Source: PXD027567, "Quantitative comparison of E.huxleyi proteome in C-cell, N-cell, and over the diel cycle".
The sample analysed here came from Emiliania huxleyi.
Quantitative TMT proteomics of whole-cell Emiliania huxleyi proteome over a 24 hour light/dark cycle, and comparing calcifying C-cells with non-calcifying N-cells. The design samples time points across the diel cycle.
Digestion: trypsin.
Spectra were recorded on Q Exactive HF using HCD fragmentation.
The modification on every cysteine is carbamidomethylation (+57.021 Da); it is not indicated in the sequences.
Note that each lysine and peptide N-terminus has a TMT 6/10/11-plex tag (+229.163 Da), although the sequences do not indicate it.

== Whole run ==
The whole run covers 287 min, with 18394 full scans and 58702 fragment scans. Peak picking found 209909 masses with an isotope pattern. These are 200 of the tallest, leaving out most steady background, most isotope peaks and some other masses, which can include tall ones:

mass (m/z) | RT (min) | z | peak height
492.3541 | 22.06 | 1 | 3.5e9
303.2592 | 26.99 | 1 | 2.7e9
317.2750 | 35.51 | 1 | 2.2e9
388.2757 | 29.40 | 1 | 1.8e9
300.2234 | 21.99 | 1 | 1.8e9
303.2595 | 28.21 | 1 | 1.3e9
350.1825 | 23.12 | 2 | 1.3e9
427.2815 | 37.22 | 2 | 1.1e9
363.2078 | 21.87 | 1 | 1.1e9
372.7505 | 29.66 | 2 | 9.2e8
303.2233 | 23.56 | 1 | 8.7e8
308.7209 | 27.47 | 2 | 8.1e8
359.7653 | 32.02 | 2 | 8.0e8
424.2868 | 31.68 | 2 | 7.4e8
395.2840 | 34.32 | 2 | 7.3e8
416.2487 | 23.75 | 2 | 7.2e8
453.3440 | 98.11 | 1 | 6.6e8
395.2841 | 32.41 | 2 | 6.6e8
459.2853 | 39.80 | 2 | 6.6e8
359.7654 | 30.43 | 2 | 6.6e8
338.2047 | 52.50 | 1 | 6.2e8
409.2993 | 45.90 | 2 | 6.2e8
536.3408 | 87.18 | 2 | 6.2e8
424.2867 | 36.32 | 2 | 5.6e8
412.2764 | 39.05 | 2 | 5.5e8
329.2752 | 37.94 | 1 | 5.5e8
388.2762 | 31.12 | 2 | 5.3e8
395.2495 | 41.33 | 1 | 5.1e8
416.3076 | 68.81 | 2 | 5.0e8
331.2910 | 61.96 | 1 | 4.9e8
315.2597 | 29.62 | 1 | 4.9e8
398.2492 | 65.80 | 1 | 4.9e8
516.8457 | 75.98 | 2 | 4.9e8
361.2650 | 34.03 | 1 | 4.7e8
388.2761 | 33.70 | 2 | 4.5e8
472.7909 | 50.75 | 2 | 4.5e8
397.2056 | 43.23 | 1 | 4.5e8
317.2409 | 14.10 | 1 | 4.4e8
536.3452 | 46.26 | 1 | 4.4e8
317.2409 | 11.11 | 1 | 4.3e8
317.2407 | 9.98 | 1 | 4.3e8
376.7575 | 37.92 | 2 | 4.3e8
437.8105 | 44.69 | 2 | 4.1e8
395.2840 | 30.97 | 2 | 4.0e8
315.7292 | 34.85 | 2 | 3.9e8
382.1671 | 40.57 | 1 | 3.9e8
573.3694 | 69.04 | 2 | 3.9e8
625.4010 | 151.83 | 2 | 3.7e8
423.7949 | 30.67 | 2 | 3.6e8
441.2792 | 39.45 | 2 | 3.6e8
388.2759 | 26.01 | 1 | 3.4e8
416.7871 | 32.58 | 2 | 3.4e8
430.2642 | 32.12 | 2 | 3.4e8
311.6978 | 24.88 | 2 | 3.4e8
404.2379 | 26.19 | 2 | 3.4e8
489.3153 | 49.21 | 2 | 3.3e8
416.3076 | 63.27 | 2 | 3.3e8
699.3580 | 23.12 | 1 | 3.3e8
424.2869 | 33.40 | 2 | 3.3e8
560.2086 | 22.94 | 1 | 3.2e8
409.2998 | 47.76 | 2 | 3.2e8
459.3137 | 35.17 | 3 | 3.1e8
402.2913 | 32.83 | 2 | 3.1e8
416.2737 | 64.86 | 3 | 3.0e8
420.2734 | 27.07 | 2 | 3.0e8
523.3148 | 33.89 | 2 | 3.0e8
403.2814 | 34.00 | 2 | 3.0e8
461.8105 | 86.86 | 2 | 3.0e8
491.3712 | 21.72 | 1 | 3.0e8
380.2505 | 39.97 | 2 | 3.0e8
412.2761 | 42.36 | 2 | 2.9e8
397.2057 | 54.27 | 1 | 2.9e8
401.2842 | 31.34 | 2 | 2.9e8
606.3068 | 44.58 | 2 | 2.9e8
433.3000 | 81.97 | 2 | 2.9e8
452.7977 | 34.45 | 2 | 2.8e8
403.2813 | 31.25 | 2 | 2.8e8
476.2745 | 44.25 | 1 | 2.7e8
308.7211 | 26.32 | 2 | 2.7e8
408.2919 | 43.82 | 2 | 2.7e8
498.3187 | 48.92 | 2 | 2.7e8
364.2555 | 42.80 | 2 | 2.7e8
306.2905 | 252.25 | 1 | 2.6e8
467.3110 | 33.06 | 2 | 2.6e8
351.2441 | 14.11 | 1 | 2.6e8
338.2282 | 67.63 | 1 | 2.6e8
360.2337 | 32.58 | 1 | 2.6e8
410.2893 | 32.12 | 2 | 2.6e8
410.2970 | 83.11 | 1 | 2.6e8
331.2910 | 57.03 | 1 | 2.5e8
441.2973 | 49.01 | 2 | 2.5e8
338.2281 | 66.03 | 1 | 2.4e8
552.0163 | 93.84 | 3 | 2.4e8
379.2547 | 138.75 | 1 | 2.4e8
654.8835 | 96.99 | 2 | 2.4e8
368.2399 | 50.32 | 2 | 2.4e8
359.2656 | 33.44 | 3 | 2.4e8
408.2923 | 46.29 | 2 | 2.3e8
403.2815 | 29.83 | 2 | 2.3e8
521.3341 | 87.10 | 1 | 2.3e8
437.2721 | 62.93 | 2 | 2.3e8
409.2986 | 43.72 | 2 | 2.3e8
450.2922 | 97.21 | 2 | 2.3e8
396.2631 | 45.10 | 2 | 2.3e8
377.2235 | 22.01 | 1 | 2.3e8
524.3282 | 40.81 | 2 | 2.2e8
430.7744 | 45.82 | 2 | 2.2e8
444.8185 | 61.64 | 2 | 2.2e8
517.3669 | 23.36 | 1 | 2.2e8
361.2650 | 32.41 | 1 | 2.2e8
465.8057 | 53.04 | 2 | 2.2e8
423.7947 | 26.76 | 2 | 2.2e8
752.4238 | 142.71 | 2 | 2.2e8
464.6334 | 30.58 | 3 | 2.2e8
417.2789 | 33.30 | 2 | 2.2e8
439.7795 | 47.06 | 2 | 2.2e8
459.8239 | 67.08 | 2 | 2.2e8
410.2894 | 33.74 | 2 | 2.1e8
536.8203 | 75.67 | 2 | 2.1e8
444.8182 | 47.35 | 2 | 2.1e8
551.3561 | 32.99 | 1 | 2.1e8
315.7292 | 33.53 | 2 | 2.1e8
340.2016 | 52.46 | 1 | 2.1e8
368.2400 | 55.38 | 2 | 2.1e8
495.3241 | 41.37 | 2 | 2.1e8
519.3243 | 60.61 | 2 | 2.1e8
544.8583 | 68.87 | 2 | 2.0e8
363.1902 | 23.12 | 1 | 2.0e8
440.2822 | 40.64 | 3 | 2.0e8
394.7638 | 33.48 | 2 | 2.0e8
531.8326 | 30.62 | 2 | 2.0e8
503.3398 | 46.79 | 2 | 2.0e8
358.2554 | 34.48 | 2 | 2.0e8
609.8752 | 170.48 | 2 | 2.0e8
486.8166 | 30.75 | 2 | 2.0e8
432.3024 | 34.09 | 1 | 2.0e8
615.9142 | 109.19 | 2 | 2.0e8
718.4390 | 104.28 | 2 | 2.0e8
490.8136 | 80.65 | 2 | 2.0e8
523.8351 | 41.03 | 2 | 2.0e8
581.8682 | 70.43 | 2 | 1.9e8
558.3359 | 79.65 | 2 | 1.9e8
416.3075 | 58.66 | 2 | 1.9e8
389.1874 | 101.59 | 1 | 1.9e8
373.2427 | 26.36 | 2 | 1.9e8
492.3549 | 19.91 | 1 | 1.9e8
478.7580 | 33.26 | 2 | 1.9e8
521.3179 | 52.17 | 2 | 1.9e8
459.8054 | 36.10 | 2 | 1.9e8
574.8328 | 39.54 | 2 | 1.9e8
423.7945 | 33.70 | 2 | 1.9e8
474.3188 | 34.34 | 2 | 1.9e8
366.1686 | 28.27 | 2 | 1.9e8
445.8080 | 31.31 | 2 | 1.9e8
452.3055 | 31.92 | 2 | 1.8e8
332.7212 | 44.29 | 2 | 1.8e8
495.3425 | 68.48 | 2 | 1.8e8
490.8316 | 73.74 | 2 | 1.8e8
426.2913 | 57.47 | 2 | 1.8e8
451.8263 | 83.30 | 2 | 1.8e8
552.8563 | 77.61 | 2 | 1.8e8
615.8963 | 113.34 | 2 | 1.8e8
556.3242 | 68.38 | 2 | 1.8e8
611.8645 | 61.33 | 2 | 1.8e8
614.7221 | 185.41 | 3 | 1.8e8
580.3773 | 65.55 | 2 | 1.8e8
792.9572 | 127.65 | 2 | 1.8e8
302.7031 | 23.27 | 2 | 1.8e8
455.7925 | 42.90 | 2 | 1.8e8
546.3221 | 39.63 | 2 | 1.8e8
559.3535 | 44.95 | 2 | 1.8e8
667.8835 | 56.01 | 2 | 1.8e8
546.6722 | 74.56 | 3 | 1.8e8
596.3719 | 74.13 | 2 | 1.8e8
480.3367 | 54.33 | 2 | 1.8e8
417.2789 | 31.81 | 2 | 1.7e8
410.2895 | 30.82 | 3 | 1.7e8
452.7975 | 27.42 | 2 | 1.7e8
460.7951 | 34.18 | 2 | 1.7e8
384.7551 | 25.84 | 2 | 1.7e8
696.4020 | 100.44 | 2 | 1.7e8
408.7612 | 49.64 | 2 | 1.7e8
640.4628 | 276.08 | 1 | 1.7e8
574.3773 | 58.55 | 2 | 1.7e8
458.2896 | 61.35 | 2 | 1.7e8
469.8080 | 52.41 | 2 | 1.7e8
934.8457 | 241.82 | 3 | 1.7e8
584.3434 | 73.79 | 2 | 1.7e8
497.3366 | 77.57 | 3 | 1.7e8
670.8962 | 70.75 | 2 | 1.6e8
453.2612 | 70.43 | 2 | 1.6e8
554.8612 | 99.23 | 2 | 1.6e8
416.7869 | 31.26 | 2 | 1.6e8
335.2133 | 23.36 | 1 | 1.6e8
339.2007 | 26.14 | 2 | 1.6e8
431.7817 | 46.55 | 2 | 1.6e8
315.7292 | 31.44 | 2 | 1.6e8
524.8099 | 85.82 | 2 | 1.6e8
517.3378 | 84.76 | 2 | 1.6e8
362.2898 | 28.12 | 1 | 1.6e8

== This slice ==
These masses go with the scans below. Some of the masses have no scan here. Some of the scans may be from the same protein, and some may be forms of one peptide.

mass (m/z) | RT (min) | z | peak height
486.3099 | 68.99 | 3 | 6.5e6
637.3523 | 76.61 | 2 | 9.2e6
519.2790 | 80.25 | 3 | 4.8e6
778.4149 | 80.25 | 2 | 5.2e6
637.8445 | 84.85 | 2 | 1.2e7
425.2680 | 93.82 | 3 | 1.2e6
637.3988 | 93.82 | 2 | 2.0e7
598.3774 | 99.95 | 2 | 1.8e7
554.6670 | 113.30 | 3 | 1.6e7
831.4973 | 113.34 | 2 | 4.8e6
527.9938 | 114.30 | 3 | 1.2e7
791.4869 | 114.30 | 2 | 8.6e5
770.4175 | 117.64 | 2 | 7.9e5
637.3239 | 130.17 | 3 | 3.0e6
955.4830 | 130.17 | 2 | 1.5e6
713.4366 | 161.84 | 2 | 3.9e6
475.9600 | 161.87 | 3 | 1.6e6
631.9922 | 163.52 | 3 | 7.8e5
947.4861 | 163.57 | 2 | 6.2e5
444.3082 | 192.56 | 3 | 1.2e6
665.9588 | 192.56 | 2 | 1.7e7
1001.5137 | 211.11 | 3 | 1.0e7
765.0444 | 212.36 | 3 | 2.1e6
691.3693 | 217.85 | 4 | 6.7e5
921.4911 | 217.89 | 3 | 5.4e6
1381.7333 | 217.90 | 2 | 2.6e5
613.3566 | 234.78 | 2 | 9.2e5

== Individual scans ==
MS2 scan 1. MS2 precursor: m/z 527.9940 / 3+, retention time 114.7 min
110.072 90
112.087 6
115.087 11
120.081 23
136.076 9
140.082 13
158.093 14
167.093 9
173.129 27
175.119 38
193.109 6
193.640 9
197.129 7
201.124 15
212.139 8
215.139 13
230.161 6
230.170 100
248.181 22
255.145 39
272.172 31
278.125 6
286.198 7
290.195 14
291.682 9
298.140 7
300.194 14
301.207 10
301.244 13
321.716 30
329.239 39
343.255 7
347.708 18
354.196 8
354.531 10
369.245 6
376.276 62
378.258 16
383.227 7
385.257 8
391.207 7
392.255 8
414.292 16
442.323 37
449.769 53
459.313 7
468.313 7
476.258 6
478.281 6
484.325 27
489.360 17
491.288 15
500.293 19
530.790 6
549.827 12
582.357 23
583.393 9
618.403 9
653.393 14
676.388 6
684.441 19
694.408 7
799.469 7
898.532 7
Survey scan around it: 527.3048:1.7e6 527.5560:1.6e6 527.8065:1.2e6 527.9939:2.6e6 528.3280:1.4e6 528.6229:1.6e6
What each peak is: 175.12: y1, 272.17: y2, 385.26: y3, 484.33: y4, 583.39: y5, 684.44: y6, 799.47: y7, 193.64: b1(2+), 300.19: b3(2+), 392.26: b5(2+), 898.53: b6, 449.77: b6(2+), 500.29: b7(2+), 549.83: b8(2+), 158.09: y1-NH3, 255.15: y2-NH3, 468.31: b2-NH3, 582.36: b3-NH3, 291.68: b3-NH3(2+), 653.39: b4-NH3, 491.29: b7-H2O(2+), 112.09: immonium R-NH3, 230.17: whole tag
Top hit: RVNALDTVVIPR [confident]
Protein: Uncharacterized protein (EHUX00137_LOCUS35513, A0A7S3TBJ4)

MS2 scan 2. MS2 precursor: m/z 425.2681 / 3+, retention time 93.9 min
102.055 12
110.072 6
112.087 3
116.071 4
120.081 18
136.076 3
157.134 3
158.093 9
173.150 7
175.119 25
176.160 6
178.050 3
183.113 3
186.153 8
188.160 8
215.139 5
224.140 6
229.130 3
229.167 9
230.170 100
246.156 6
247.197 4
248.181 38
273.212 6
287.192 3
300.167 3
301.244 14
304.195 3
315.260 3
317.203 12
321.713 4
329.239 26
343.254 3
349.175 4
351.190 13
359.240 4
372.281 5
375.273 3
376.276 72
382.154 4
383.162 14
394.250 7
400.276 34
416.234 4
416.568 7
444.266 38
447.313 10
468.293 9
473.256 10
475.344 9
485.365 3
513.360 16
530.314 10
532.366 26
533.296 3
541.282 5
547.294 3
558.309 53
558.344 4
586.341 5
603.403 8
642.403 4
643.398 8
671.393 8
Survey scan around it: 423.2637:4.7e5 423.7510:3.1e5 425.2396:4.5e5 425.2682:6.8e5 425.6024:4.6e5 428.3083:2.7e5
What each peak is: 376.28: y1, 475.34: y2, 532.37: y3, 603.40: y4, 329.24: b1, 444.27: b2, 558.31: b3, 671.39: b4, 541.28: b3-NH3, 301.24: a1, 530.31: a3, 643.40: a4, 230.17: whole tag
Top hit: VDNIAGVK [confident]
Protein: Uncharacterized protein (EHUX00137_LOCUS35513, A0A7S3TBJ4)

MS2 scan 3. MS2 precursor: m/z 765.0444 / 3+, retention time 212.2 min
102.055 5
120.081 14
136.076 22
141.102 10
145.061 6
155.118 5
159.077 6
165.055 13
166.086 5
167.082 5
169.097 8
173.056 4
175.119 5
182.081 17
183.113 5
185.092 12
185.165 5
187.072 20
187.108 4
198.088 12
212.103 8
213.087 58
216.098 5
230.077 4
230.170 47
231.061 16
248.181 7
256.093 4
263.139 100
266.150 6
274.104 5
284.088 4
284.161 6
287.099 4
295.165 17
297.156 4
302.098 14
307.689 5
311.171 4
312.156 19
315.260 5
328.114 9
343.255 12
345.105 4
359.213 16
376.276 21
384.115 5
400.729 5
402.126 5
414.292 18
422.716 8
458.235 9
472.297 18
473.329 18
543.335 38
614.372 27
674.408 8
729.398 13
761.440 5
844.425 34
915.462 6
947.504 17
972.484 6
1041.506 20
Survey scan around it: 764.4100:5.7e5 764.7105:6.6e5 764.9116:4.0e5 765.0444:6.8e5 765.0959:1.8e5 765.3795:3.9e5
What each peak is: 182.08: y1, 295.17: y2, 359.21: b1, 472.30: b2, 543.34: b3, 614.37: b4, 729.40: b5, 844.43: b6, 915.46: b7, 972.48: b8, 1041.51: b9-H2O, 198.09: int. AGS-H2O, 216.10: int. AGS, 230.08: int. GGD, 287.10: int. GGGD, 302.10: int. ADD, 312.16: int. PDV, 328.11: int. DDP, 345.11: int. GGDD, 102.06: immonium E, 136.08: immonium Y, 230.17: whole tag
Top hit: EIAADDAGSLIGGGDDPDVIY picked at isotope +1 [confident]
Protein: Uncharacterized protein (EHUX00137_LOCUS35513, A0A7S3TBJ4)

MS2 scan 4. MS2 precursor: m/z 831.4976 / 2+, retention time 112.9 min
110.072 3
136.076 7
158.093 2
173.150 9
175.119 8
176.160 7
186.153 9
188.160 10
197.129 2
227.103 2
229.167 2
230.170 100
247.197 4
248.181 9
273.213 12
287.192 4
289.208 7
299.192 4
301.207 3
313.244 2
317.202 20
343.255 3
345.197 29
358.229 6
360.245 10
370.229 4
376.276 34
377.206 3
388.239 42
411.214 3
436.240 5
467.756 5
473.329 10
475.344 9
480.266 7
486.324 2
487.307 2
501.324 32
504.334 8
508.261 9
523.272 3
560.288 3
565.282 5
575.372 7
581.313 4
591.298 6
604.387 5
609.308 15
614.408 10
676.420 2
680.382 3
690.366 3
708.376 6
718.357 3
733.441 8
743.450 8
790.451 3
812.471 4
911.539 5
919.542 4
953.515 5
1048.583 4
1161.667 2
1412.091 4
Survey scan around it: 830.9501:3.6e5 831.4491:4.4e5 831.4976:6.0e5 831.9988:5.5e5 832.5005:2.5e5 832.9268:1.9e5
What each peak is: 376.28: y1, 504.33: y2, 575.37: y3, 676.42: y4, 733.44: y5, 919.54: y7, 1048.58: y8, 1161.67: y9, 317.20: b1, 388.24: b2, 501.32: b3, 614.41: b4, 743.45: b5, 486.32: y2-H2O, 487.31: y2-NH3, 370.23: b2-H2O, 812.47: b6-H2O, 911.54: b7-H2O, 289.21: a1, 360.25: a2, 473.33: a3, 230.17: whole tag
Top hit: SAIIESVGTAQK [confident]
Protein: Uncharacterized protein (EHUX00137_LOCUS35513, A0A7S3TBJ4)
Probably co-isolated: DYTVYGEEVK, charge 2, m/z 830.95; its peaks: 475.34: y2, 508.26: b2, 604.39: y3, 609.31: b3, 708.38: b4, 790.45: y5, 953.52: y6

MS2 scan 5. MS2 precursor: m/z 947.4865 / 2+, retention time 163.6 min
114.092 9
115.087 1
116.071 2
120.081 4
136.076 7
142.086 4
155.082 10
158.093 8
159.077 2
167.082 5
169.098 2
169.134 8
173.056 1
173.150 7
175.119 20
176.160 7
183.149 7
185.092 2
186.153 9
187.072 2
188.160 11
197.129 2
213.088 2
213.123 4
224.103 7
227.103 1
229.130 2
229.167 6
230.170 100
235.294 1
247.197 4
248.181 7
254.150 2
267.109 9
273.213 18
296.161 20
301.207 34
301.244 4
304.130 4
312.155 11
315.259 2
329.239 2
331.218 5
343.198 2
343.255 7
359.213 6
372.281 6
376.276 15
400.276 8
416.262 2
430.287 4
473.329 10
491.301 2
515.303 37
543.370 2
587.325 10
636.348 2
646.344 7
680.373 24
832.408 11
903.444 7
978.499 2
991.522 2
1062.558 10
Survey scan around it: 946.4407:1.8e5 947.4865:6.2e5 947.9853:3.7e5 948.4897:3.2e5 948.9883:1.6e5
What each peak is: 175.12: y1, 416.26: y4, 680.37: y6, 991.52: y9, 1062.56: y10, 301.21: b1, 400.28: b2, 515.30: b3, 646.34: b4, 832.41: b6, 903.44: b7, 158.09: y1-NH3, 229.13: y2-NH3, 273.21: a1, 372.28: a2, 312.16: int. PVD, 343.20: int. TGLA, 136.08: immonium Y, 230.17: whole tag
Top hit: AVDMADAPVDYTGLAR [confident]
Protein: Uncharacterized protein (EHUX00137_LOCUS35513, A0A7S3TBJ4)

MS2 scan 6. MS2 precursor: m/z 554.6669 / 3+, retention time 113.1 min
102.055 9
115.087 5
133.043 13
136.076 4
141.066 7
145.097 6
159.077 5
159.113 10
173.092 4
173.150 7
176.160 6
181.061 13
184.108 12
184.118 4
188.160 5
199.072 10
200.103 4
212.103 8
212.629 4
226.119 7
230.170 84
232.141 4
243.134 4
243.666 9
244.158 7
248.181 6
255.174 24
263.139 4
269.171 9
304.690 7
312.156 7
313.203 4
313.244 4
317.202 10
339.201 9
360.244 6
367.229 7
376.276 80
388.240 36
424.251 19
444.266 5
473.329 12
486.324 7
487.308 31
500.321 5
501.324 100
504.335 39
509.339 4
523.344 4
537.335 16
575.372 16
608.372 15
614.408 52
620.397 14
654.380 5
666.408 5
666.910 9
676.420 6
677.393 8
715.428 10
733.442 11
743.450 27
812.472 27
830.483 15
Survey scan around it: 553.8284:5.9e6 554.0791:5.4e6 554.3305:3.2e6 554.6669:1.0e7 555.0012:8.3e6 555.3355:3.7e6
The same neutral mass as scan 4, in a different charge state and at about the same time. Shared peaks include that scan's b3, b4, b5, y1, y2, y3, y4 and y5.
What each peak is: 376.28: y1, 504.34: y2, 575.37: y3, 676.42: y4, 733.44: y5, 317.20: b1, 388.24: b2, 501.32: b3, 614.41: b4, 743.45: b5, 830.48: b6, 486.32: y2-H2O, 487.31: y2-NH3, 244.16: y2-NH3(2+), 715.43: y5-H2O, 812.47: b6-H2O, 360.24: a2, 473.33: a3, 141.07: int. GT-H2O, 145.10: int. TA-CO, 159.08: int. GT, 173.09: int. TA, 200.10: int. AQ, 243.13: int. IE, 102.06: immonium E, 230.17: whole tag
Top hit: SAIIESVGTAQK [confident]
Protein: Uncharacterized protein (EHUX00137_LOCUS35513, A0A7S3TBJ4)

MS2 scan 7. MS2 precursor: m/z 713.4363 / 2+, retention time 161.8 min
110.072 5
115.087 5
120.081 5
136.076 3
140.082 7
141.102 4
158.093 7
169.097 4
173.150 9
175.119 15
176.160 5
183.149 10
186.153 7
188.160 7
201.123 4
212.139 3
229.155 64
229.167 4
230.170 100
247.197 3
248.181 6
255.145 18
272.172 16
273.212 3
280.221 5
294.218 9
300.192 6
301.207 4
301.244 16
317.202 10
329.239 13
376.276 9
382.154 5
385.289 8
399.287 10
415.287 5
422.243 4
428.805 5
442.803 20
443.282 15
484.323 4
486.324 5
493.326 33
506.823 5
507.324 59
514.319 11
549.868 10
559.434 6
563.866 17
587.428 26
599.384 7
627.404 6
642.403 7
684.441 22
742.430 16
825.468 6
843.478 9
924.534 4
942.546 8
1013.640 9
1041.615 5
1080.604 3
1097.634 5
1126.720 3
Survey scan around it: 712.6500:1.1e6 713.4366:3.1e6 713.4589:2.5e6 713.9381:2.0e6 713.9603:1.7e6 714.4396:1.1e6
Relative to scan 1, the neutral mass is about 156.10 Da lighter. Recurring here: that scan's y1, y2, y4 and y6. Shifted by that mass: scan 1's b6 to 742.43 (b5 here).
What each peak is: 175.12: y1, 272.17: y2, 484.32: y4, 684.44: y6, 1097.63: y10, 329.24: b1, 443.28: b2, 514.32: b3, 627.40: b4, 742.43: b5, 843.48: b6, 942.55: b7, 1041.62: b8, 158.09: y1-NH3, 255.15: y2-NH3, 1080.60: y10-NH3, 825.47: b6-H2O, 924.53: b7-H2O, 301.24: a1, 415.29: a2, 486.32: a3, 300.19: int. TVV, 230.17: whole tag
Top hit: VNALDTVVIPR [confident]
Protein: Uncharacterized protein (EHUX00137_LOCUS35513, A0A7S3TBJ4)

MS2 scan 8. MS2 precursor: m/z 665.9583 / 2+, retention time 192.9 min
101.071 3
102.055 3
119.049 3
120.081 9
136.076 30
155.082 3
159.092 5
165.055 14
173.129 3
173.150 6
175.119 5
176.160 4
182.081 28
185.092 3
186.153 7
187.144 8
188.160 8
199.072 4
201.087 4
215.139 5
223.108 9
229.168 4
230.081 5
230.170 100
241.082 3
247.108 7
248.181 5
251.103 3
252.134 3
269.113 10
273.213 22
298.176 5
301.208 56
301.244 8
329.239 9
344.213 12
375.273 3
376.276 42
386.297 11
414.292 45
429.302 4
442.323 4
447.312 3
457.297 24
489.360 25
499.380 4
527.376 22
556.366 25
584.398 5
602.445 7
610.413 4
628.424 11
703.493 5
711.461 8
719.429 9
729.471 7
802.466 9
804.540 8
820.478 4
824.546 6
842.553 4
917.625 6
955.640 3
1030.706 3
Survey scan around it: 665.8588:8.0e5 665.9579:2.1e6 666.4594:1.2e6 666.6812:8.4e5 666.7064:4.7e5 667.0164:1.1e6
What each peak is: 376.28: y1, 489.36: y2, 602.45: y3, 703.49: y4, 804.54: y5, 917.63: y6, 1030.71: y7, 301.21: b1, 414.29: b2, 527.38: b3, 628.42: b4, 729.47: b5, 842.55: b6, 955.64: b7, 610.41: b4-H2O, 711.46: b5-H2O, 824.55: b6-H2O, 273.21: a1, 386.30: a2, 499.38: a3, 187.14: int. LT-CO, 215.14: int. LT, 230.17: whole tag
Top hit: ALLTTILK [confident]
Protein: Uncharacterized protein (EHUX00137_LOCUS35513, A0A7S3TBJ4)

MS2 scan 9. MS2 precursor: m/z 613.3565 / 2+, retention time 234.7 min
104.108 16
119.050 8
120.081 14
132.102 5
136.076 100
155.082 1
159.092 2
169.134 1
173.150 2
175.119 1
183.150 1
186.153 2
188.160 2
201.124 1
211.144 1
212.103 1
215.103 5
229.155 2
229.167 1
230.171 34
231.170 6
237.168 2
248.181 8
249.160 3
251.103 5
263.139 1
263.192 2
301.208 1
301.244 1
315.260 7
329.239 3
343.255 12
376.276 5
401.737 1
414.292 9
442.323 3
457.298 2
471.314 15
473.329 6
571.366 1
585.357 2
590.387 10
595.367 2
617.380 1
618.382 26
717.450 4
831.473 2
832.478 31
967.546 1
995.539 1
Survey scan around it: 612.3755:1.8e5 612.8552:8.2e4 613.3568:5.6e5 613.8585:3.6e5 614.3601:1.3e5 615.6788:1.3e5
What each peak is: 231.17: y2, 343.26: b1, 414.29: b2, 471.31: b3, 618.38: b4, 717.45: b5, 832.48: b6, 995.54: b7, 315.26: a1, 590.39: a4, 967.55: a7, 215.10: int. VD, 120.08: immonium F, 136.08: immonium Y, 230.17: whole tag
Top hit: IAGFVDYIV [confident]
Protein: Uncharacterized protein (EHUX00137_LOCUS35513, A0A7S3TBJ4)

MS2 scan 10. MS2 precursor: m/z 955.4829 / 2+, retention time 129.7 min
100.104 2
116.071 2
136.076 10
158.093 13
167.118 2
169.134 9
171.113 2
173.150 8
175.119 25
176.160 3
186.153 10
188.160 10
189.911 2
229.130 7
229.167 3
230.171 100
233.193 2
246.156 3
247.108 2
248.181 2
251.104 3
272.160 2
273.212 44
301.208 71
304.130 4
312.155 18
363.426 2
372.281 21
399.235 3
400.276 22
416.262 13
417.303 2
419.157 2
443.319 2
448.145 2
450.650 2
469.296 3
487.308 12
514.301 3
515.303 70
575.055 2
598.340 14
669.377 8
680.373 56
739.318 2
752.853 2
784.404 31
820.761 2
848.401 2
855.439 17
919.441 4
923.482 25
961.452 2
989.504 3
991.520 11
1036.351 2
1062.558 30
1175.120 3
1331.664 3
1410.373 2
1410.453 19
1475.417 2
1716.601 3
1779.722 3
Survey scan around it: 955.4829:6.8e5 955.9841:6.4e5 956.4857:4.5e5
Compared with scan 5, this peptide measures about 15.99 Da heavier. Recurring here: scan 5's b1, b2, b3, y1, y4, y6, y9 and y10. Shifted by that mass: scan 5's b6 to 848.40, b7 to 919.44.
What each peak is: 175.12: y1, 246.16: y2, 416.26: y4, 680.37: y6, 991.52: y9, 1062.56: y10, 301.21: b1, 400.28: b2, 515.30: b3, 848.40: b6, 919.44: b7, 158.09: y1-NH3, 229.13: y2-NH3, 399.24: y4-NH3, 1331.66: y13-CH4SO, 598.34: b4-CH4SO, 669.38: b5-CH4SO, 784.40: b6-CH4SO, 855.44: b7-CH4SO, 273.21: a1, 372.28: a2, 487.31: a3, 923.48: prec-CH4SO(2+), 171.11: int. GL, 272.16: int. TGL, 312.16: int. PVD, 136.08: immonium Y, 230.17: whole tag
Top hit: AVDM(ox)ADAPVDYTGLAR [confident]
Protein: Uncharacterized protein (EHUX00137_LOCUS35513, A0A7S3TBJ4)

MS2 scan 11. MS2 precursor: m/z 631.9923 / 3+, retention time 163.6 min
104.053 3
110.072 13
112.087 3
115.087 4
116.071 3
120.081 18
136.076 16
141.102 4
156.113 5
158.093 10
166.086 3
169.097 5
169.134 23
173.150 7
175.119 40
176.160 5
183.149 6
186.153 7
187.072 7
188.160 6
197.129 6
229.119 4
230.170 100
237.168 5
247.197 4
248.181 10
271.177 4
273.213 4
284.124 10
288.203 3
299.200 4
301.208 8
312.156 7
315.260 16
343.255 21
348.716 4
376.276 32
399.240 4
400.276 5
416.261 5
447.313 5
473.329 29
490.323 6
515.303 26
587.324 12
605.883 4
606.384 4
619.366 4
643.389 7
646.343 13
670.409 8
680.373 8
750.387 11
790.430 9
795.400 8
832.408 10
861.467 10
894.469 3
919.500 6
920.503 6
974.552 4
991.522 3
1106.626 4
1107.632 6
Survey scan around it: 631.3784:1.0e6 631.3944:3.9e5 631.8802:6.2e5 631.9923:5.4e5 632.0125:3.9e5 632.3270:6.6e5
Same neutral mass as scan 5, in a different charge state and at about the same time. Recurring here: that scan's b2, b3, b4, b6, y1, y4, y6 and y9.
What each peak is: 175.12: y1, 416.26: y4, 680.37: y6, 795.40: y7, 894.47: y8, 991.52: y9, 301.21: b1, 400.28: b2, 515.30: b3, 646.34: b4, 832.41: b6, 158.09: y1-NH3, 399.24: y4-NH3, 273.21: a1, 284.12: int. DAP, 312.16: int. PVD, 104.05: immonium M, 112.09: immonium R-NH3, 136.08: immonium Y, 230.17: whole tag
Top hit: AVDMADAPVDYTGLAR [probable]
Protein: Uncharacterized protein (EHUX00137_LOCUS35513, A0A7S3TBJ4)

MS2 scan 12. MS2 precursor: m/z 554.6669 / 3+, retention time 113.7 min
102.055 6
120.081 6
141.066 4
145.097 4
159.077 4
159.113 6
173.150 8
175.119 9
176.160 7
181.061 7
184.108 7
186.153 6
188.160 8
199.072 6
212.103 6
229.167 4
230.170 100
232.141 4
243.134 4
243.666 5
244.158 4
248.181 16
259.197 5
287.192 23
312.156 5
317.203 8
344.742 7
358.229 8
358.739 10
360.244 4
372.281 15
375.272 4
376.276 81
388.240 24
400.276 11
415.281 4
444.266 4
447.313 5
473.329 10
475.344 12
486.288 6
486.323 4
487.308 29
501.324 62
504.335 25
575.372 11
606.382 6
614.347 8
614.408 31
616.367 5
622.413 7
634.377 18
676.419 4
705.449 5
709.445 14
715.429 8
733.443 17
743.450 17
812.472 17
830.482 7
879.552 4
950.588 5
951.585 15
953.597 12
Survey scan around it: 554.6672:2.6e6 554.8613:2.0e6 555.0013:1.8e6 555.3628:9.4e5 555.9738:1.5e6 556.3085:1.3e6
The same precursor as scan 6. Shared peaks include scan 6's b4, b5, b6, y1, y2, y3, y4 and y5.
What each peak is: 376.28: y1, 504.34: y2, 575.37: y3, 676.42: y4, 733.44: y5, 317.20: b1, 388.24: b2, 501.32: b3, 614.41: b4, 743.45: b5, 830.48: b6, 486.32: y2-H2O, 487.31: y2-NH3, 244.16: y2-NH3(2+), 715.43: y5-H2O, 812.47: b6-H2O, 360.24: a2, 473.33: a3, 141.07: int. GT-H2O, 159.08: int. GT, 243.13: int. IE, 102.06: immonium E, 230.17: whole tag
Top hit: SAIIESVGTAQK [confident]
Protein: Uncharacterized protein (EHUX00137_LOCUS35513, A0A7S3TBJ4)

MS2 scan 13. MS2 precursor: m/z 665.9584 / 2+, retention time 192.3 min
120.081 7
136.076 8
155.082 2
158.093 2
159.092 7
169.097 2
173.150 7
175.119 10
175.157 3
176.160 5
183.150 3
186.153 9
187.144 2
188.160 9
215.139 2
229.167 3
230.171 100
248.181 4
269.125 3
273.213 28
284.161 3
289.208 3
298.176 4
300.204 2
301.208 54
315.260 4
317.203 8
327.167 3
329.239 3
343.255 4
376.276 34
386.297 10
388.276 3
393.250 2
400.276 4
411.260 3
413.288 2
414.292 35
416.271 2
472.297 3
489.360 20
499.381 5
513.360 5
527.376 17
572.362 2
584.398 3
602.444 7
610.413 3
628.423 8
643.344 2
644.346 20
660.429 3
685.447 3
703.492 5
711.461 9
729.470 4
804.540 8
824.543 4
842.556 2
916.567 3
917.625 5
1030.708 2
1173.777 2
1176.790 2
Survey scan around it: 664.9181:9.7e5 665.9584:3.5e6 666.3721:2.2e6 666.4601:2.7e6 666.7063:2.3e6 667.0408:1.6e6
The same precursor as scan 8. The peaks in common include scan 8's b6, y1, y2, y3, y4, y5, y6 and y7.
What each peak is: 376.28: y1, 489.36: y2, 602.44: y3, 703.49: y4, 804.54: y5, 917.63: y6, 1030.71: y7, 301.21: b1, 414.29: b2, 527.38: b3, 628.42: b4, 729.47: b5, 842.56: b6, 610.41: b4-H2O, 711.46: b5-H2O, 824.54: b6-H2O, 273.21: a1, 386.30: a2, 499.38: a3, 187.14: int. LT-CO, 215.14: int. LT, 230.17: whole tag
Top hit: ALLTTILK [confident]
Protein: Uncharacterized protein (EHUX00137_LOCUS35513, A0A7S3TBJ4)

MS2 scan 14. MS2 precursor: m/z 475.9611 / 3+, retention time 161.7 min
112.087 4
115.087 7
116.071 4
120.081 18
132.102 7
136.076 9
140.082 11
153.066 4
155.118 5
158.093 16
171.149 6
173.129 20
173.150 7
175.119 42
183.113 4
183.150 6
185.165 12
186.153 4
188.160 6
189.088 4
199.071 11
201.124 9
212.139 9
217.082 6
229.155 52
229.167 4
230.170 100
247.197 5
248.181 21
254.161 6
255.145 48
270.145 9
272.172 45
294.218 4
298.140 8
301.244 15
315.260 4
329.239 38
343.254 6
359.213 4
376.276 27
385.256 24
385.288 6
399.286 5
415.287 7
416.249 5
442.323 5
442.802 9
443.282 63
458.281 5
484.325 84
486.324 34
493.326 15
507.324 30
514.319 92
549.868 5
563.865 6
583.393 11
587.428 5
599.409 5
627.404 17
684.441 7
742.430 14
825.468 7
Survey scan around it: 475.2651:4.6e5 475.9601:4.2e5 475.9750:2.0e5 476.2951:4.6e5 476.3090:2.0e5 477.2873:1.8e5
The same neutral mass as scan 7, in a different charge state and at about the same time. Shared peaks include that scan's b2, b3, b4, b5, y1, y2, y4 and y6.
What each peak is: 175.12: y1, 272.17: y2, 385.26: y3, 484.33: y4, 583.39: y5, 684.44: y6, 329.24: b1, 443.28: b2, 514.32: b3, 627.40: b4, 742.43: b5, 158.09: y1-NH3, 254.16: y2-H2O, 255.15: y2-NH3, 825.47: b6-H2O, 301.24: a1, 415.29: a2, 486.32: a3, 599.41: a4, 173.13: int. TV-CO, 183.11: int. TV-H2O, 189.09: int. DT-CO, 199.07: int. DT-H2O, 201.12: int. TV, 217.08: int. DT, 112.09: immonium R-NH3, 230.17: whole tag
Top hit: VNALDTVVIPR [confident]
Protein: Uncharacterized protein (EHUX00137_LOCUS35513, A0A7S3TBJ4)

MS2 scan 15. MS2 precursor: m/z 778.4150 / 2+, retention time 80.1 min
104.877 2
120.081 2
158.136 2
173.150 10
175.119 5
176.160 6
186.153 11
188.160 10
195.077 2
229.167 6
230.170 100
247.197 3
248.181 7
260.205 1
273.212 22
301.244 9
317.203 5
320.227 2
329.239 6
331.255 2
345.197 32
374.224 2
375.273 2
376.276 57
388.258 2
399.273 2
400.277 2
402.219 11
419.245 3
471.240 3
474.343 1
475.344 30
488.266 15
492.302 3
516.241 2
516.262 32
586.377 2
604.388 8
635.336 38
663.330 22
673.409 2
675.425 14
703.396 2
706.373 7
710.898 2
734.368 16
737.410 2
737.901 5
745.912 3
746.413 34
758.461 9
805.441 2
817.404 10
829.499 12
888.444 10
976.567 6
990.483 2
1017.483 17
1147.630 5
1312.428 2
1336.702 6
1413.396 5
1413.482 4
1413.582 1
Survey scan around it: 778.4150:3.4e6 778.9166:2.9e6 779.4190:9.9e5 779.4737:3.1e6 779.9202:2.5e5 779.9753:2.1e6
What each peak is: 376.28: y1, 475.34: y2, 604.39: y3, 675.43: y4, 345.20: b1, 402.22: b2, 516.26: b3, 663.33: b4, 734.37: b5, 586.38: y3-H2O, 758.46: y5-CH4SO, 829.50: y6-CH4SO, 976.57: y7-CH4SO, 1147.63: y9-CH4SO, 817.40: b6-CH4SO, 888.44: b7-CH4SO, 1017.48: b8-CH4SO, 317.20: a1, 374.22: a2, 488.27: a3, 635.34: a4, 706.37: a5, 746.41: prec-CH4SO(2+), 120.08: immonium F, 230.17: whole tag
Top hit: DGNFAM(ox)AEVK [confident]
Protein: Uncharacterized protein (EHUX00137_LOCUS35513, A0A7S3TBJ4)

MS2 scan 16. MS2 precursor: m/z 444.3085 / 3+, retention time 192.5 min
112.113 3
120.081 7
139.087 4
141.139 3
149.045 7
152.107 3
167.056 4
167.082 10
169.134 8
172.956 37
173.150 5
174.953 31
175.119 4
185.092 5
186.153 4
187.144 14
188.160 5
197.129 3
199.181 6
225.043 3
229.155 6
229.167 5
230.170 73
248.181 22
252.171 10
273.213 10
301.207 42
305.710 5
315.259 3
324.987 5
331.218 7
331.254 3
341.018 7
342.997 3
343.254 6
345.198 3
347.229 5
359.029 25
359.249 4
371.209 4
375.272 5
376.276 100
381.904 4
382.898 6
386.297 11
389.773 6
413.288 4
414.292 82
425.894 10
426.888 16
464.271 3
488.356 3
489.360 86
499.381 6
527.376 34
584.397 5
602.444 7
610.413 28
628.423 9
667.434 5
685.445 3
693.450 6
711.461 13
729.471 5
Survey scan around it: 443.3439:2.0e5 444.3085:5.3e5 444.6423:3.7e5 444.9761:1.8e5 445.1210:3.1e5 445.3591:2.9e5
The same neutral mass as scan 13, at another charge and at about the same time. Shared peaks include scan 13's b1, b2, b3, b4, b5, y1, y2 and y3.
What each peak is: 376.28: y1, 489.36: y2, 602.44: y3, 301.21: b1, 414.29: b2, 527.38: b3, 628.42: b4, 729.47: b5, 359.25: y1-NH3, 610.41: b4-H2O, 711.46: b5-H2O, 273.21: a1, 386.30: a2, 499.38: a3, 230.17: whole tag
Top hit: ALLTTILK [confident]
Protein: Uncharacterized protein (EHUX00137_LOCUS35513, A0A7S3TBJ4)

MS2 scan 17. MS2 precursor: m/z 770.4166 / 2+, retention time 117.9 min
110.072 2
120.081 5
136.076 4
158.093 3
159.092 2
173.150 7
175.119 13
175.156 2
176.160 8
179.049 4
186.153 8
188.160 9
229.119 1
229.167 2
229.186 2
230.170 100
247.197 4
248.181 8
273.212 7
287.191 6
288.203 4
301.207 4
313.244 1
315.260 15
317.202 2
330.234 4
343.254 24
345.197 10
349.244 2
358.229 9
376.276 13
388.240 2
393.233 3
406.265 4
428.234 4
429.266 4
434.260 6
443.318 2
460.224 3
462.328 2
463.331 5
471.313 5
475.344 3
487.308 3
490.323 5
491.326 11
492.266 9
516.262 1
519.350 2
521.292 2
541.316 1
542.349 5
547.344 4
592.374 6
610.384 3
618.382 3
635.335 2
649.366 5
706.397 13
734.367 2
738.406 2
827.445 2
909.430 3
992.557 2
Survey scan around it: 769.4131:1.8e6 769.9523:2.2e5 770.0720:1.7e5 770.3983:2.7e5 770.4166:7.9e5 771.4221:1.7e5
Relative to scan 15, this peptide measures about 16.00 Da lighter. Recurring here: scan 15's b1, b3, b5, y1 and y2.
What each peak is: 376.28: y1, 475.34: y2, 345.20: b1, 516.26: b3, 734.37: b5, 317.20: a1, 120.08: immonium F, 230.17: whole tag
Top hit: DGNFAMAEVK [probable]
Protein: Uncharacterized protein (EHUX00137_LOCUS35513, A0A7S3TBJ4)

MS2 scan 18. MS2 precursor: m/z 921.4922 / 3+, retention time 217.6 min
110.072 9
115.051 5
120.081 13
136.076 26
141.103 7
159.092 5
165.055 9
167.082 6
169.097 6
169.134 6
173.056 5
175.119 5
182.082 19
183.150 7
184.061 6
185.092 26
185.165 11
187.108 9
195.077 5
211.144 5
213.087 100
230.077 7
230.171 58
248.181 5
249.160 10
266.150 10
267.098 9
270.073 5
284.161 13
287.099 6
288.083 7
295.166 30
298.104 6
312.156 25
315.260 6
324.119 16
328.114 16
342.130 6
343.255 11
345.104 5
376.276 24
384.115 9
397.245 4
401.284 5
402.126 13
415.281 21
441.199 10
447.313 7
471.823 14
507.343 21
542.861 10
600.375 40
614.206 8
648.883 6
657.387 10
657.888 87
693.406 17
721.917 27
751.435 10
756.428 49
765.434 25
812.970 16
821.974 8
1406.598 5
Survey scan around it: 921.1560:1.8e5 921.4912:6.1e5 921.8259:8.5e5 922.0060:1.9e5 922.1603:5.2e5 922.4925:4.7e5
What each peak is: 182.08: y1, 295.17: y2, 343.26: b1, 415.28: b3(2+), 471.82: b4(2+), 507.34: b5(2+), 542.86: b6(2+), 600.38: b7(2+), 657.89: b8(2+), 693.41: b9(2+), 721.92: b10(2+), 765.43: b11(2+), 821.97: b12(2+), 648.88: b8-H2O(2+), 756.43: b11-H2O(2+), 812.97: b12-H2O(2+), 315.26: a1, 115.05: int. GG, 173.06: int. GD, 185.09: int. DP-CO, 213.09: int. DP, 230.08: int. GGD, 287.10: int. GGGD, 288.08: int. GDD, 312.16: int. PDV, 328.11: int. DDP, 345.10: int. GGDD, 136.08: immonium Y, 230.17: whole tag
Top hit: LKEIAADDAGSLIGGGDDPDVIY [confident]
Protein: Uncharacterized protein (EHUX00137_LOCUS35513, A0A7S3TBJ4)

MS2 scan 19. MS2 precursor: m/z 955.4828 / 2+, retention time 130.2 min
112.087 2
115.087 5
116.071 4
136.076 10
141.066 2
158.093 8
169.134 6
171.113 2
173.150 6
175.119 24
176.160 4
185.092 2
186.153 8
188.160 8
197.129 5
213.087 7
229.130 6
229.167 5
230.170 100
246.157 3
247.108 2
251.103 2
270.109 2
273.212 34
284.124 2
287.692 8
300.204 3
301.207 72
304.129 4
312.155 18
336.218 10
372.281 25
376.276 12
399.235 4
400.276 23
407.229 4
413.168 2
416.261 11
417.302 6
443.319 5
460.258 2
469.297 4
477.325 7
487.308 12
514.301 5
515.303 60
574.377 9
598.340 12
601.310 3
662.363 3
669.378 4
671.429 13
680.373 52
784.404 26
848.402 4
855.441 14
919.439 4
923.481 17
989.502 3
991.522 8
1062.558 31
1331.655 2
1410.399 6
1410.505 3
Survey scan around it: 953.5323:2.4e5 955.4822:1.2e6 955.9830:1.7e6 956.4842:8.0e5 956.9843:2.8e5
Same precursor as scan 10. Recurring here: that scan's b6, b7, y1, y2, y4, y6, y9 and y10.
What each peak is: 175.12: y1, 246.16: y2, 416.26: y4, 680.37: y6, 991.52: y9, 1062.56: y10, 301.21: b1, 400.28: b2, 515.30: b3, 848.40: b6, 919.44: b7, 158.09: y1-NH3, 229.13: y2-NH3, 399.24: y4-NH3, 662.36: y6-H2O, 1331.66: y13-CH4SO, 598.34: b4-CH4SO, 669.38: b5-CH4SO, 784.40: b6-CH4SO, 855.44: b7-CH4SO, 273.21: a1, 372.28: a2, 487.31: a3, 923.48: prec-CH4SO(2+), 169.13: int. PV-CO, 171.11: int. GL, 197.13: int. PV, 284.12: int. DAP, 312.16: int. PVD, 112.09: immonium R-NH3, 136.08: immonium Y, 230.17: whole tag
Top hit: AVDM(ox)ADAPVDYTGLAR [confident]
Protein: Uncharacterized protein (EHUX00137_LOCUS35513, A0A7S3TBJ4)

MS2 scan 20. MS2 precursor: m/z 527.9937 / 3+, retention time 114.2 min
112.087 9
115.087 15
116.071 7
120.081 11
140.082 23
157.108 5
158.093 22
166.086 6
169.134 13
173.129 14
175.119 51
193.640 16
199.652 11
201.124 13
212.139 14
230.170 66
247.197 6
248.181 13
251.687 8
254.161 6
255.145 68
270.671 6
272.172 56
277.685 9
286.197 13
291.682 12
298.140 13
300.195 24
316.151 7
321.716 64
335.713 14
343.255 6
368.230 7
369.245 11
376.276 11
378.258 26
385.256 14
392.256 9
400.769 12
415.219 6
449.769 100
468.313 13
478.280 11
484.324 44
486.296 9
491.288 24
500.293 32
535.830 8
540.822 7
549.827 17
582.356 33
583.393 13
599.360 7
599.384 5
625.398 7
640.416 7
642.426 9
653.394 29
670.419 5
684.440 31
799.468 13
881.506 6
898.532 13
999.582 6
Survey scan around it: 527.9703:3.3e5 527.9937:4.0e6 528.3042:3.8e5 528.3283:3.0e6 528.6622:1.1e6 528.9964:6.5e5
Same precursor as scan 1. Shared peaks include that scan's b8(2+), y1, y2, y3, y4, y5, y6 and y7.
What each peak is: 175.12: y1, 272.17: y2, 385.26: y3, 484.32: y4, 583.39: y5, 684.44: y6, 799.47: y7, 193.64: b1(2+), 599.38: b3, 300.20: b3(2+), 670.42: b4, 335.71: b4(2+), 392.26: b5(2+), 898.53: b6, 449.77: b6(2+), 999.58: b7, 500.29: b7(2+), 549.83: b8(2+), 599.36: b9(2+), 157.11: y1-H2O, 158.09: y1-NH3, 254.16: y2-H2O, 255.15: y2-NH3, 368.23: y3-NH3, 468.31: b2-NH3, 582.36: b3-NH3, 291.68: b3-NH3(2+), 653.39: b4-NH3, 881.51: b6-NH3, 491.29: b7-H2O(2+), 540.82: b8-H2O(2+), 642.43: a4, 173.13: int. TV-CO, 201.12: int. TV, 298.14: int. DTV-H2O, 316.15: int. DTV, 415.22: int. DTVV, 112.09: immonium R-NH3, 230.17: whole tag
Top hit: RVNALDTVVIPR [confident]
Protein: Uncharacterized protein (EHUX00137_LOCUS35513, A0A7S3TBJ4)

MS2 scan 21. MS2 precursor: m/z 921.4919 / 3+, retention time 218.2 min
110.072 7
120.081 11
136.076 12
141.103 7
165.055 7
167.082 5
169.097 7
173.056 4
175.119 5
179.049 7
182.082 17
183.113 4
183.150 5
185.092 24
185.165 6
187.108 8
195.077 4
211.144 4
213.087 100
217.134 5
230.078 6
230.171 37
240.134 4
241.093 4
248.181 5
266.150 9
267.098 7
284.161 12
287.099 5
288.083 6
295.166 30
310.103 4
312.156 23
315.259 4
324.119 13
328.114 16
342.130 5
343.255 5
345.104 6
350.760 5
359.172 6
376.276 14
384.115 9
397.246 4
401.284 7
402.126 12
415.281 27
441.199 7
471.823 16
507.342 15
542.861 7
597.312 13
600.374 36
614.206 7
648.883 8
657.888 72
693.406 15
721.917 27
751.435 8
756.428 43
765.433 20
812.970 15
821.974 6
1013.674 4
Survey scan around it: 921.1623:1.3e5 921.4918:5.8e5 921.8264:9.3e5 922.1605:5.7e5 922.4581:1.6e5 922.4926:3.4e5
The same precursor as scan 18. Recurring here: that scan's b7(2+), b8(2+), b9(2+), b10(2+), b11(2+), b12(2+), y1 and y2.
What each peak is: 182.08: y1, 295.17: y2, 343.26: b1, 350.76: b2(2+), 415.28: b3(2+), 471.82: b4(2+), 1013.67: b5, 507.34: b5(2+), 542.86: b6(2+), 600.37: b7(2+), 657.89: b8(2+), 693.41: b9(2+), 721.92: b10(2+), 765.43: b11(2+), 821.97: b12(2+), 648.88: b8-H2O(2+), 756.43: b11-H2O(2+), 812.97: b12-H2O(2+), 315.26: a1, 173.06: int. GD, 185.09: int. DP-CO, 213.09: int. DP, 230.08: int. GGD, 287.10: int. GGGD, 288.08: int. GDD, 312.16: int. PDV, 328.11: int. DDP, 345.10: int. GGDD, 136.08: immonium Y, 230.17: whole tag
Top hit: LKEIAADDAGSLIGGGDDPDVIY [confident]
Protein: Uncharacterized protein (EHUX00137_LOCUS35513, A0A7S3TBJ4)

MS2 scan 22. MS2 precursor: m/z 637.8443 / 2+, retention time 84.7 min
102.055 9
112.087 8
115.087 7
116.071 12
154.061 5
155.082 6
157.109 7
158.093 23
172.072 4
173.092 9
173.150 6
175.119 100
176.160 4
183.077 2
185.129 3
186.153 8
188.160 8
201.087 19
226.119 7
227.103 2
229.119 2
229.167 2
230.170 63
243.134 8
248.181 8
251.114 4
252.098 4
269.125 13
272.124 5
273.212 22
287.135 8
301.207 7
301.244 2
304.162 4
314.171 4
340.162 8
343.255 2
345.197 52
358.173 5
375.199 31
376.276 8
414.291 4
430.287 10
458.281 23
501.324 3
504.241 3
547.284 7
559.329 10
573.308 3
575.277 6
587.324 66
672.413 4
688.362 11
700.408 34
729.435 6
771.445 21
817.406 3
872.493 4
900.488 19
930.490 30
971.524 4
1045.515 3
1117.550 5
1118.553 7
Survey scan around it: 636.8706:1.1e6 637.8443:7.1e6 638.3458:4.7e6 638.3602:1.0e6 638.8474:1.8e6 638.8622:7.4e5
What each peak is: 175.12: y1, 304.16: y2, 375.20: y3, 504.24: y4, 575.28: y5, 688.36: y6, 817.41: y7, 930.49: y8, 345.20: b1, 458.28: b2, 587.32: b3, 700.41: b4, 771.45: b5, 900.49: b6, 971.52: b7, 157.11: y1-H2O, 158.09: y1-NH3, 287.14: y2-NH3, 358.17: y3-NH3, 430.29: a2, 559.33: a3, 672.41: a4, 872.49: a6, 173.09: int. AE-CO, 183.08: int. AE-H2O, 185.13: int. LA, 201.09: int. AE, 243.13: int. LQ(deam), 272.12: int. AEA, 314.17: int. Q(deam)LA, 102.06: immonium E, 112.09: immonium R-NH3, 230.17: whole tag
Top hit: DLQ(deam)LAEAER [confident]
Protein: Uncharacterized protein (EHUX00137_LOCUS35513, A0A7S3TBJ4)

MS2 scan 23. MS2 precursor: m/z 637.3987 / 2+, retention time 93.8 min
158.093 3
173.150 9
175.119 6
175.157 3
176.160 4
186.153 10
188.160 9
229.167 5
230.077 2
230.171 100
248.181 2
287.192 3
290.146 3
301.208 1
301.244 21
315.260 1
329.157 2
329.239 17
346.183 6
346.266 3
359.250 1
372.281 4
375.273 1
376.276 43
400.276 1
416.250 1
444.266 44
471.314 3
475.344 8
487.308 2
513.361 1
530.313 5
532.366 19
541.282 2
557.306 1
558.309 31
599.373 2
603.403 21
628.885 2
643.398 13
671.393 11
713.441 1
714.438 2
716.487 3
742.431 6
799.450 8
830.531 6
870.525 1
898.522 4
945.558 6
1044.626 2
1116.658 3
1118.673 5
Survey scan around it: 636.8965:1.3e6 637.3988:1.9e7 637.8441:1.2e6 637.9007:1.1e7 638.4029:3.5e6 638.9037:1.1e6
The same neutral mass as scan 2, at another charge and at about the same time. Shared peaks include that scan's b1, b2, b3, b4, y1, y2, y3 and y4.
What each peak is: 376.28: y1, 475.34: y2, 532.37: y3, 603.40: y4, 716.49: y5, 830.53: y6, 945.56: y7, 329.24: b1, 444.27: b2, 558.31: b3, 671.39: b4, 742.43: b5, 799.45: b6, 898.52: b7, 359.25: y1-NH3, 541.28: b3-NH3, 301.24: a1, 530.31: a3, 643.40: a4, 714.44: a5, 870.53: a7, 628.89: prec-NH3(2+), 230.08: int. DN, 230.17: whole tag
Top hit: VDNIAGVK [confident]
Protein: Uncharacterized protein (EHUX00137_LOCUS35513, A0A7S3TBJ4)

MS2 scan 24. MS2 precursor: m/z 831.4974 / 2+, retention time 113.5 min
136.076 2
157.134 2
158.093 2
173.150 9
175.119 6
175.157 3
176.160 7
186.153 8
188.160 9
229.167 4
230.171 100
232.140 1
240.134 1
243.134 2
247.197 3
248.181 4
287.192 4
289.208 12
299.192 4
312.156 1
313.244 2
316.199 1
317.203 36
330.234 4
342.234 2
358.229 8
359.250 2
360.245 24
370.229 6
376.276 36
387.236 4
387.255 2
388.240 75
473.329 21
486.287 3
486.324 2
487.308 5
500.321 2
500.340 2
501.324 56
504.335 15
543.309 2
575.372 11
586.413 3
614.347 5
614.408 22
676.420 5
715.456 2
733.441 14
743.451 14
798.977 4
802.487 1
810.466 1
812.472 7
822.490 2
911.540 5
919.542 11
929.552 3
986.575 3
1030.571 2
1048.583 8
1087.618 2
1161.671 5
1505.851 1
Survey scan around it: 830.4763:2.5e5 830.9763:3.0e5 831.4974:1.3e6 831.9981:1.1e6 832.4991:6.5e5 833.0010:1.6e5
The same precursor as scan 4. The peaks in common include scan 4's y1, y2, y3, y4, y5, y7, y8 and y9.
What each peak is: 376.28: y1, 504.34: y2, 575.37: y3, 676.42: y4, 733.44: y5, 919.54: y7, 1048.58: y8, 1161.67: y9, 317.20: b1, 388.24: b2, 501.32: b3, 614.41: b4, 743.45: b5, 929.55: b7, 986.58: b8, 1087.62: b9, 359.25: y1-NH3, 486.32: y2-H2O, 487.31: y2-NH3, 1030.57: y8-H2O, 370.23: b2-H2O, 812.47: b6-H2O, 911.54: b7-H2O, 289.21: a1, 360.25: a2, 473.33: a3, 586.41: a4, 715.46: a5, 822.49: prec-H2O(2+), 243.13: int. IE, 230.17: whole tag
Top hit: SAIIESVGTAQK [confident]
Protein: Uncharacterized protein (EHUX00137_LOCUS35513, A0A7S3TBJ4)

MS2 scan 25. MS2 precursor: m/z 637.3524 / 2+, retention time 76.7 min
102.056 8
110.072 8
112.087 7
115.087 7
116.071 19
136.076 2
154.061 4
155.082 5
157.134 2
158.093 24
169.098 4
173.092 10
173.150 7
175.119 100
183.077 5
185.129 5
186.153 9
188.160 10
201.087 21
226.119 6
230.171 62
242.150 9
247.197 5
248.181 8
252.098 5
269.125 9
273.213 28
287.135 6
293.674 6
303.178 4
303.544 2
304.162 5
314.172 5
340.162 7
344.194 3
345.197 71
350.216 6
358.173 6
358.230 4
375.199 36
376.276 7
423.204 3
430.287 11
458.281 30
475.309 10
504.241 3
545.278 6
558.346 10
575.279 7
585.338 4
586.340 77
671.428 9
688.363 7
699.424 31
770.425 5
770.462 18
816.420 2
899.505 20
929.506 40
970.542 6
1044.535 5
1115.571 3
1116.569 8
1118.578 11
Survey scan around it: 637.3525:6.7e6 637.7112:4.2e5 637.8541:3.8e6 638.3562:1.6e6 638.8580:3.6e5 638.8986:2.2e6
Compared with scan 22, this peptide measures about 0.98 Da lighter. Recurring here: that scan's b1, b2, y1, y2, y3, y4, y5 and y6. Shifted by that mass: scan 22's b3 to 586.34, b4 to 699.42, b5 to 770.46, b6 to 899.51, b7 to 970.54.
What each peak is: 175.12: y1, 304.16: y2, 375.20: y3, 504.24: y4, 575.28: y5, 688.36: y6, 816.42: y7, 929.51: y8, 345.20: b1, 458.28: b2, 586.34: b3, 699.42: b4, 770.46: b5, 899.51: b6, 970.54: b7, 158.09: y1-NH3, 287.14: y2-NH3, 358.17: y3-NH3, 430.29: a2, 558.35: a3, 671.43: a4, 157.13: int. LA-CO, 173.09: int. AE-CO, 183.08: int. AE-H2O, 185.13: int. LA, 201.09: int. AE, 242.15: int. LQ, 314.17: int. LAE, 102.06: immonium E, 112.09: immonium R-NH3, 230.17: whole tag
Top hit: DLQLAEAER [confident]
Protein: Uncharacterized protein (EHUX00137_LOCUS35513, A0A7S3TBJ4)

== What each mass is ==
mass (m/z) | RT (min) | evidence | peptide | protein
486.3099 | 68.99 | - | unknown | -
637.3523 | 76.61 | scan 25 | DLQLAEAER | Uncharacterized protein (A0A7S3TBJ4)
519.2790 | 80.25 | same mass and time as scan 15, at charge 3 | DGNFAM(ox)AEVK | Uncharacterized protein (A0A7S3TBJ4)
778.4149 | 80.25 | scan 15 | DGNFAM(ox)AEVK | Uncharacterized protein (A0A7S3TBJ4)
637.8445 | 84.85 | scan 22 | DLQ(deam)LAEAER | Uncharacterized protein (A0A7S3TBJ4)
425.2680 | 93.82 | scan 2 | VDNIAGVK | Uncharacterized protein (A0A7S3TBJ4)
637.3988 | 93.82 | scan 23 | VDNIAGVK | Uncharacterized protein (A0A7S3TBJ4)
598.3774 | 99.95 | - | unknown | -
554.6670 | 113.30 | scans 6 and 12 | SAIIESVGTAQK | Uncharacterized protein (A0A7S3TBJ4)
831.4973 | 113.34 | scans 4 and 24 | SAIIESVGTAQK | Uncharacterized protein (A0A7S3TBJ4)
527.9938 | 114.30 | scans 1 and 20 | RVNALDTVVIPR | Uncharacterized protein (A0A7S3TBJ4)
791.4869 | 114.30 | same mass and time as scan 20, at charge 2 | RVNALDTVVIPR | Uncharacterized protein (A0A7S3TBJ4)
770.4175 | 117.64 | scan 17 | DGNFAMAEVK | Uncharacterized protein (A0A7S3TBJ4)
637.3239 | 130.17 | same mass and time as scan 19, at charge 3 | AVDM(ox)ADAPVDYTGLAR | Uncharacterized protein (A0A7S3TBJ4)
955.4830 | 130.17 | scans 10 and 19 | AVDM(ox)ADAPVDYTGLAR | Uncharacterized protein (A0A7S3TBJ4)
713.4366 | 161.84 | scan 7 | VNALDTVVIPR | Uncharacterized protein (A0A7S3TBJ4)
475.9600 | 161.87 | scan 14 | VNALDTVVIPR | Uncharacterized protein (A0A7S3TBJ4)
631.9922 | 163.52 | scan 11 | AVDMADAPVDYTGLAR | Uncharacterized protein (A0A7S3TBJ4)
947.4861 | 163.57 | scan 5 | AVDMADAPVDYTGLAR | Uncharacterized protein (A0A7S3TBJ4)
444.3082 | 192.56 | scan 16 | ALLTTILK | Uncharacterized protein (A0A7S3TBJ4)
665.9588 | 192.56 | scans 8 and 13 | ALLTTILK | Uncharacterized protein (A0A7S3TBJ4)
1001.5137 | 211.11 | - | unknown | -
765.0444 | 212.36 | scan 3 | EIAADDAGSLIGGGDDPDVIY picked at isotope +1 | Uncharacterized protein (A0A7S3TBJ4)
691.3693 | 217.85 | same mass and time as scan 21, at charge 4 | LKEIAADDAGSLIGGGDDPDVIY | Uncharacterized protein (A0A7S3TBJ4)
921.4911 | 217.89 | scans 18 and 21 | LKEIAADDAGSLIGGGDDPDVIY | Uncharacterized protein (A0A7S3TBJ4)
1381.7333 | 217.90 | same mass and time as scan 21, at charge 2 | LKEIAADDAGSLIGGGDDPDVIY | Uncharacterized protein (A0A7S3TBJ4)
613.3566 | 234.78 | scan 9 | IAGFVDYIV | Uncharacterized protein (A0A7S3TBJ4)

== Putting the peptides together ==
- Scans 1, 2, 3, 4, 5, 6, 7, 8, 9, 10, 11, 12, 13, 14, 15, 16, 17, 18, 19, 20, 21, 22, 23, 24 and 25: 11 peptides of Uncharacterized protein (EHUX00137_LOCUS35513, A0A7S3TBJ4). These scans cover residues 55-62, 73-82, 90-101, 107-114, 120-135, 177-197 and 221-252 of its 252 residues.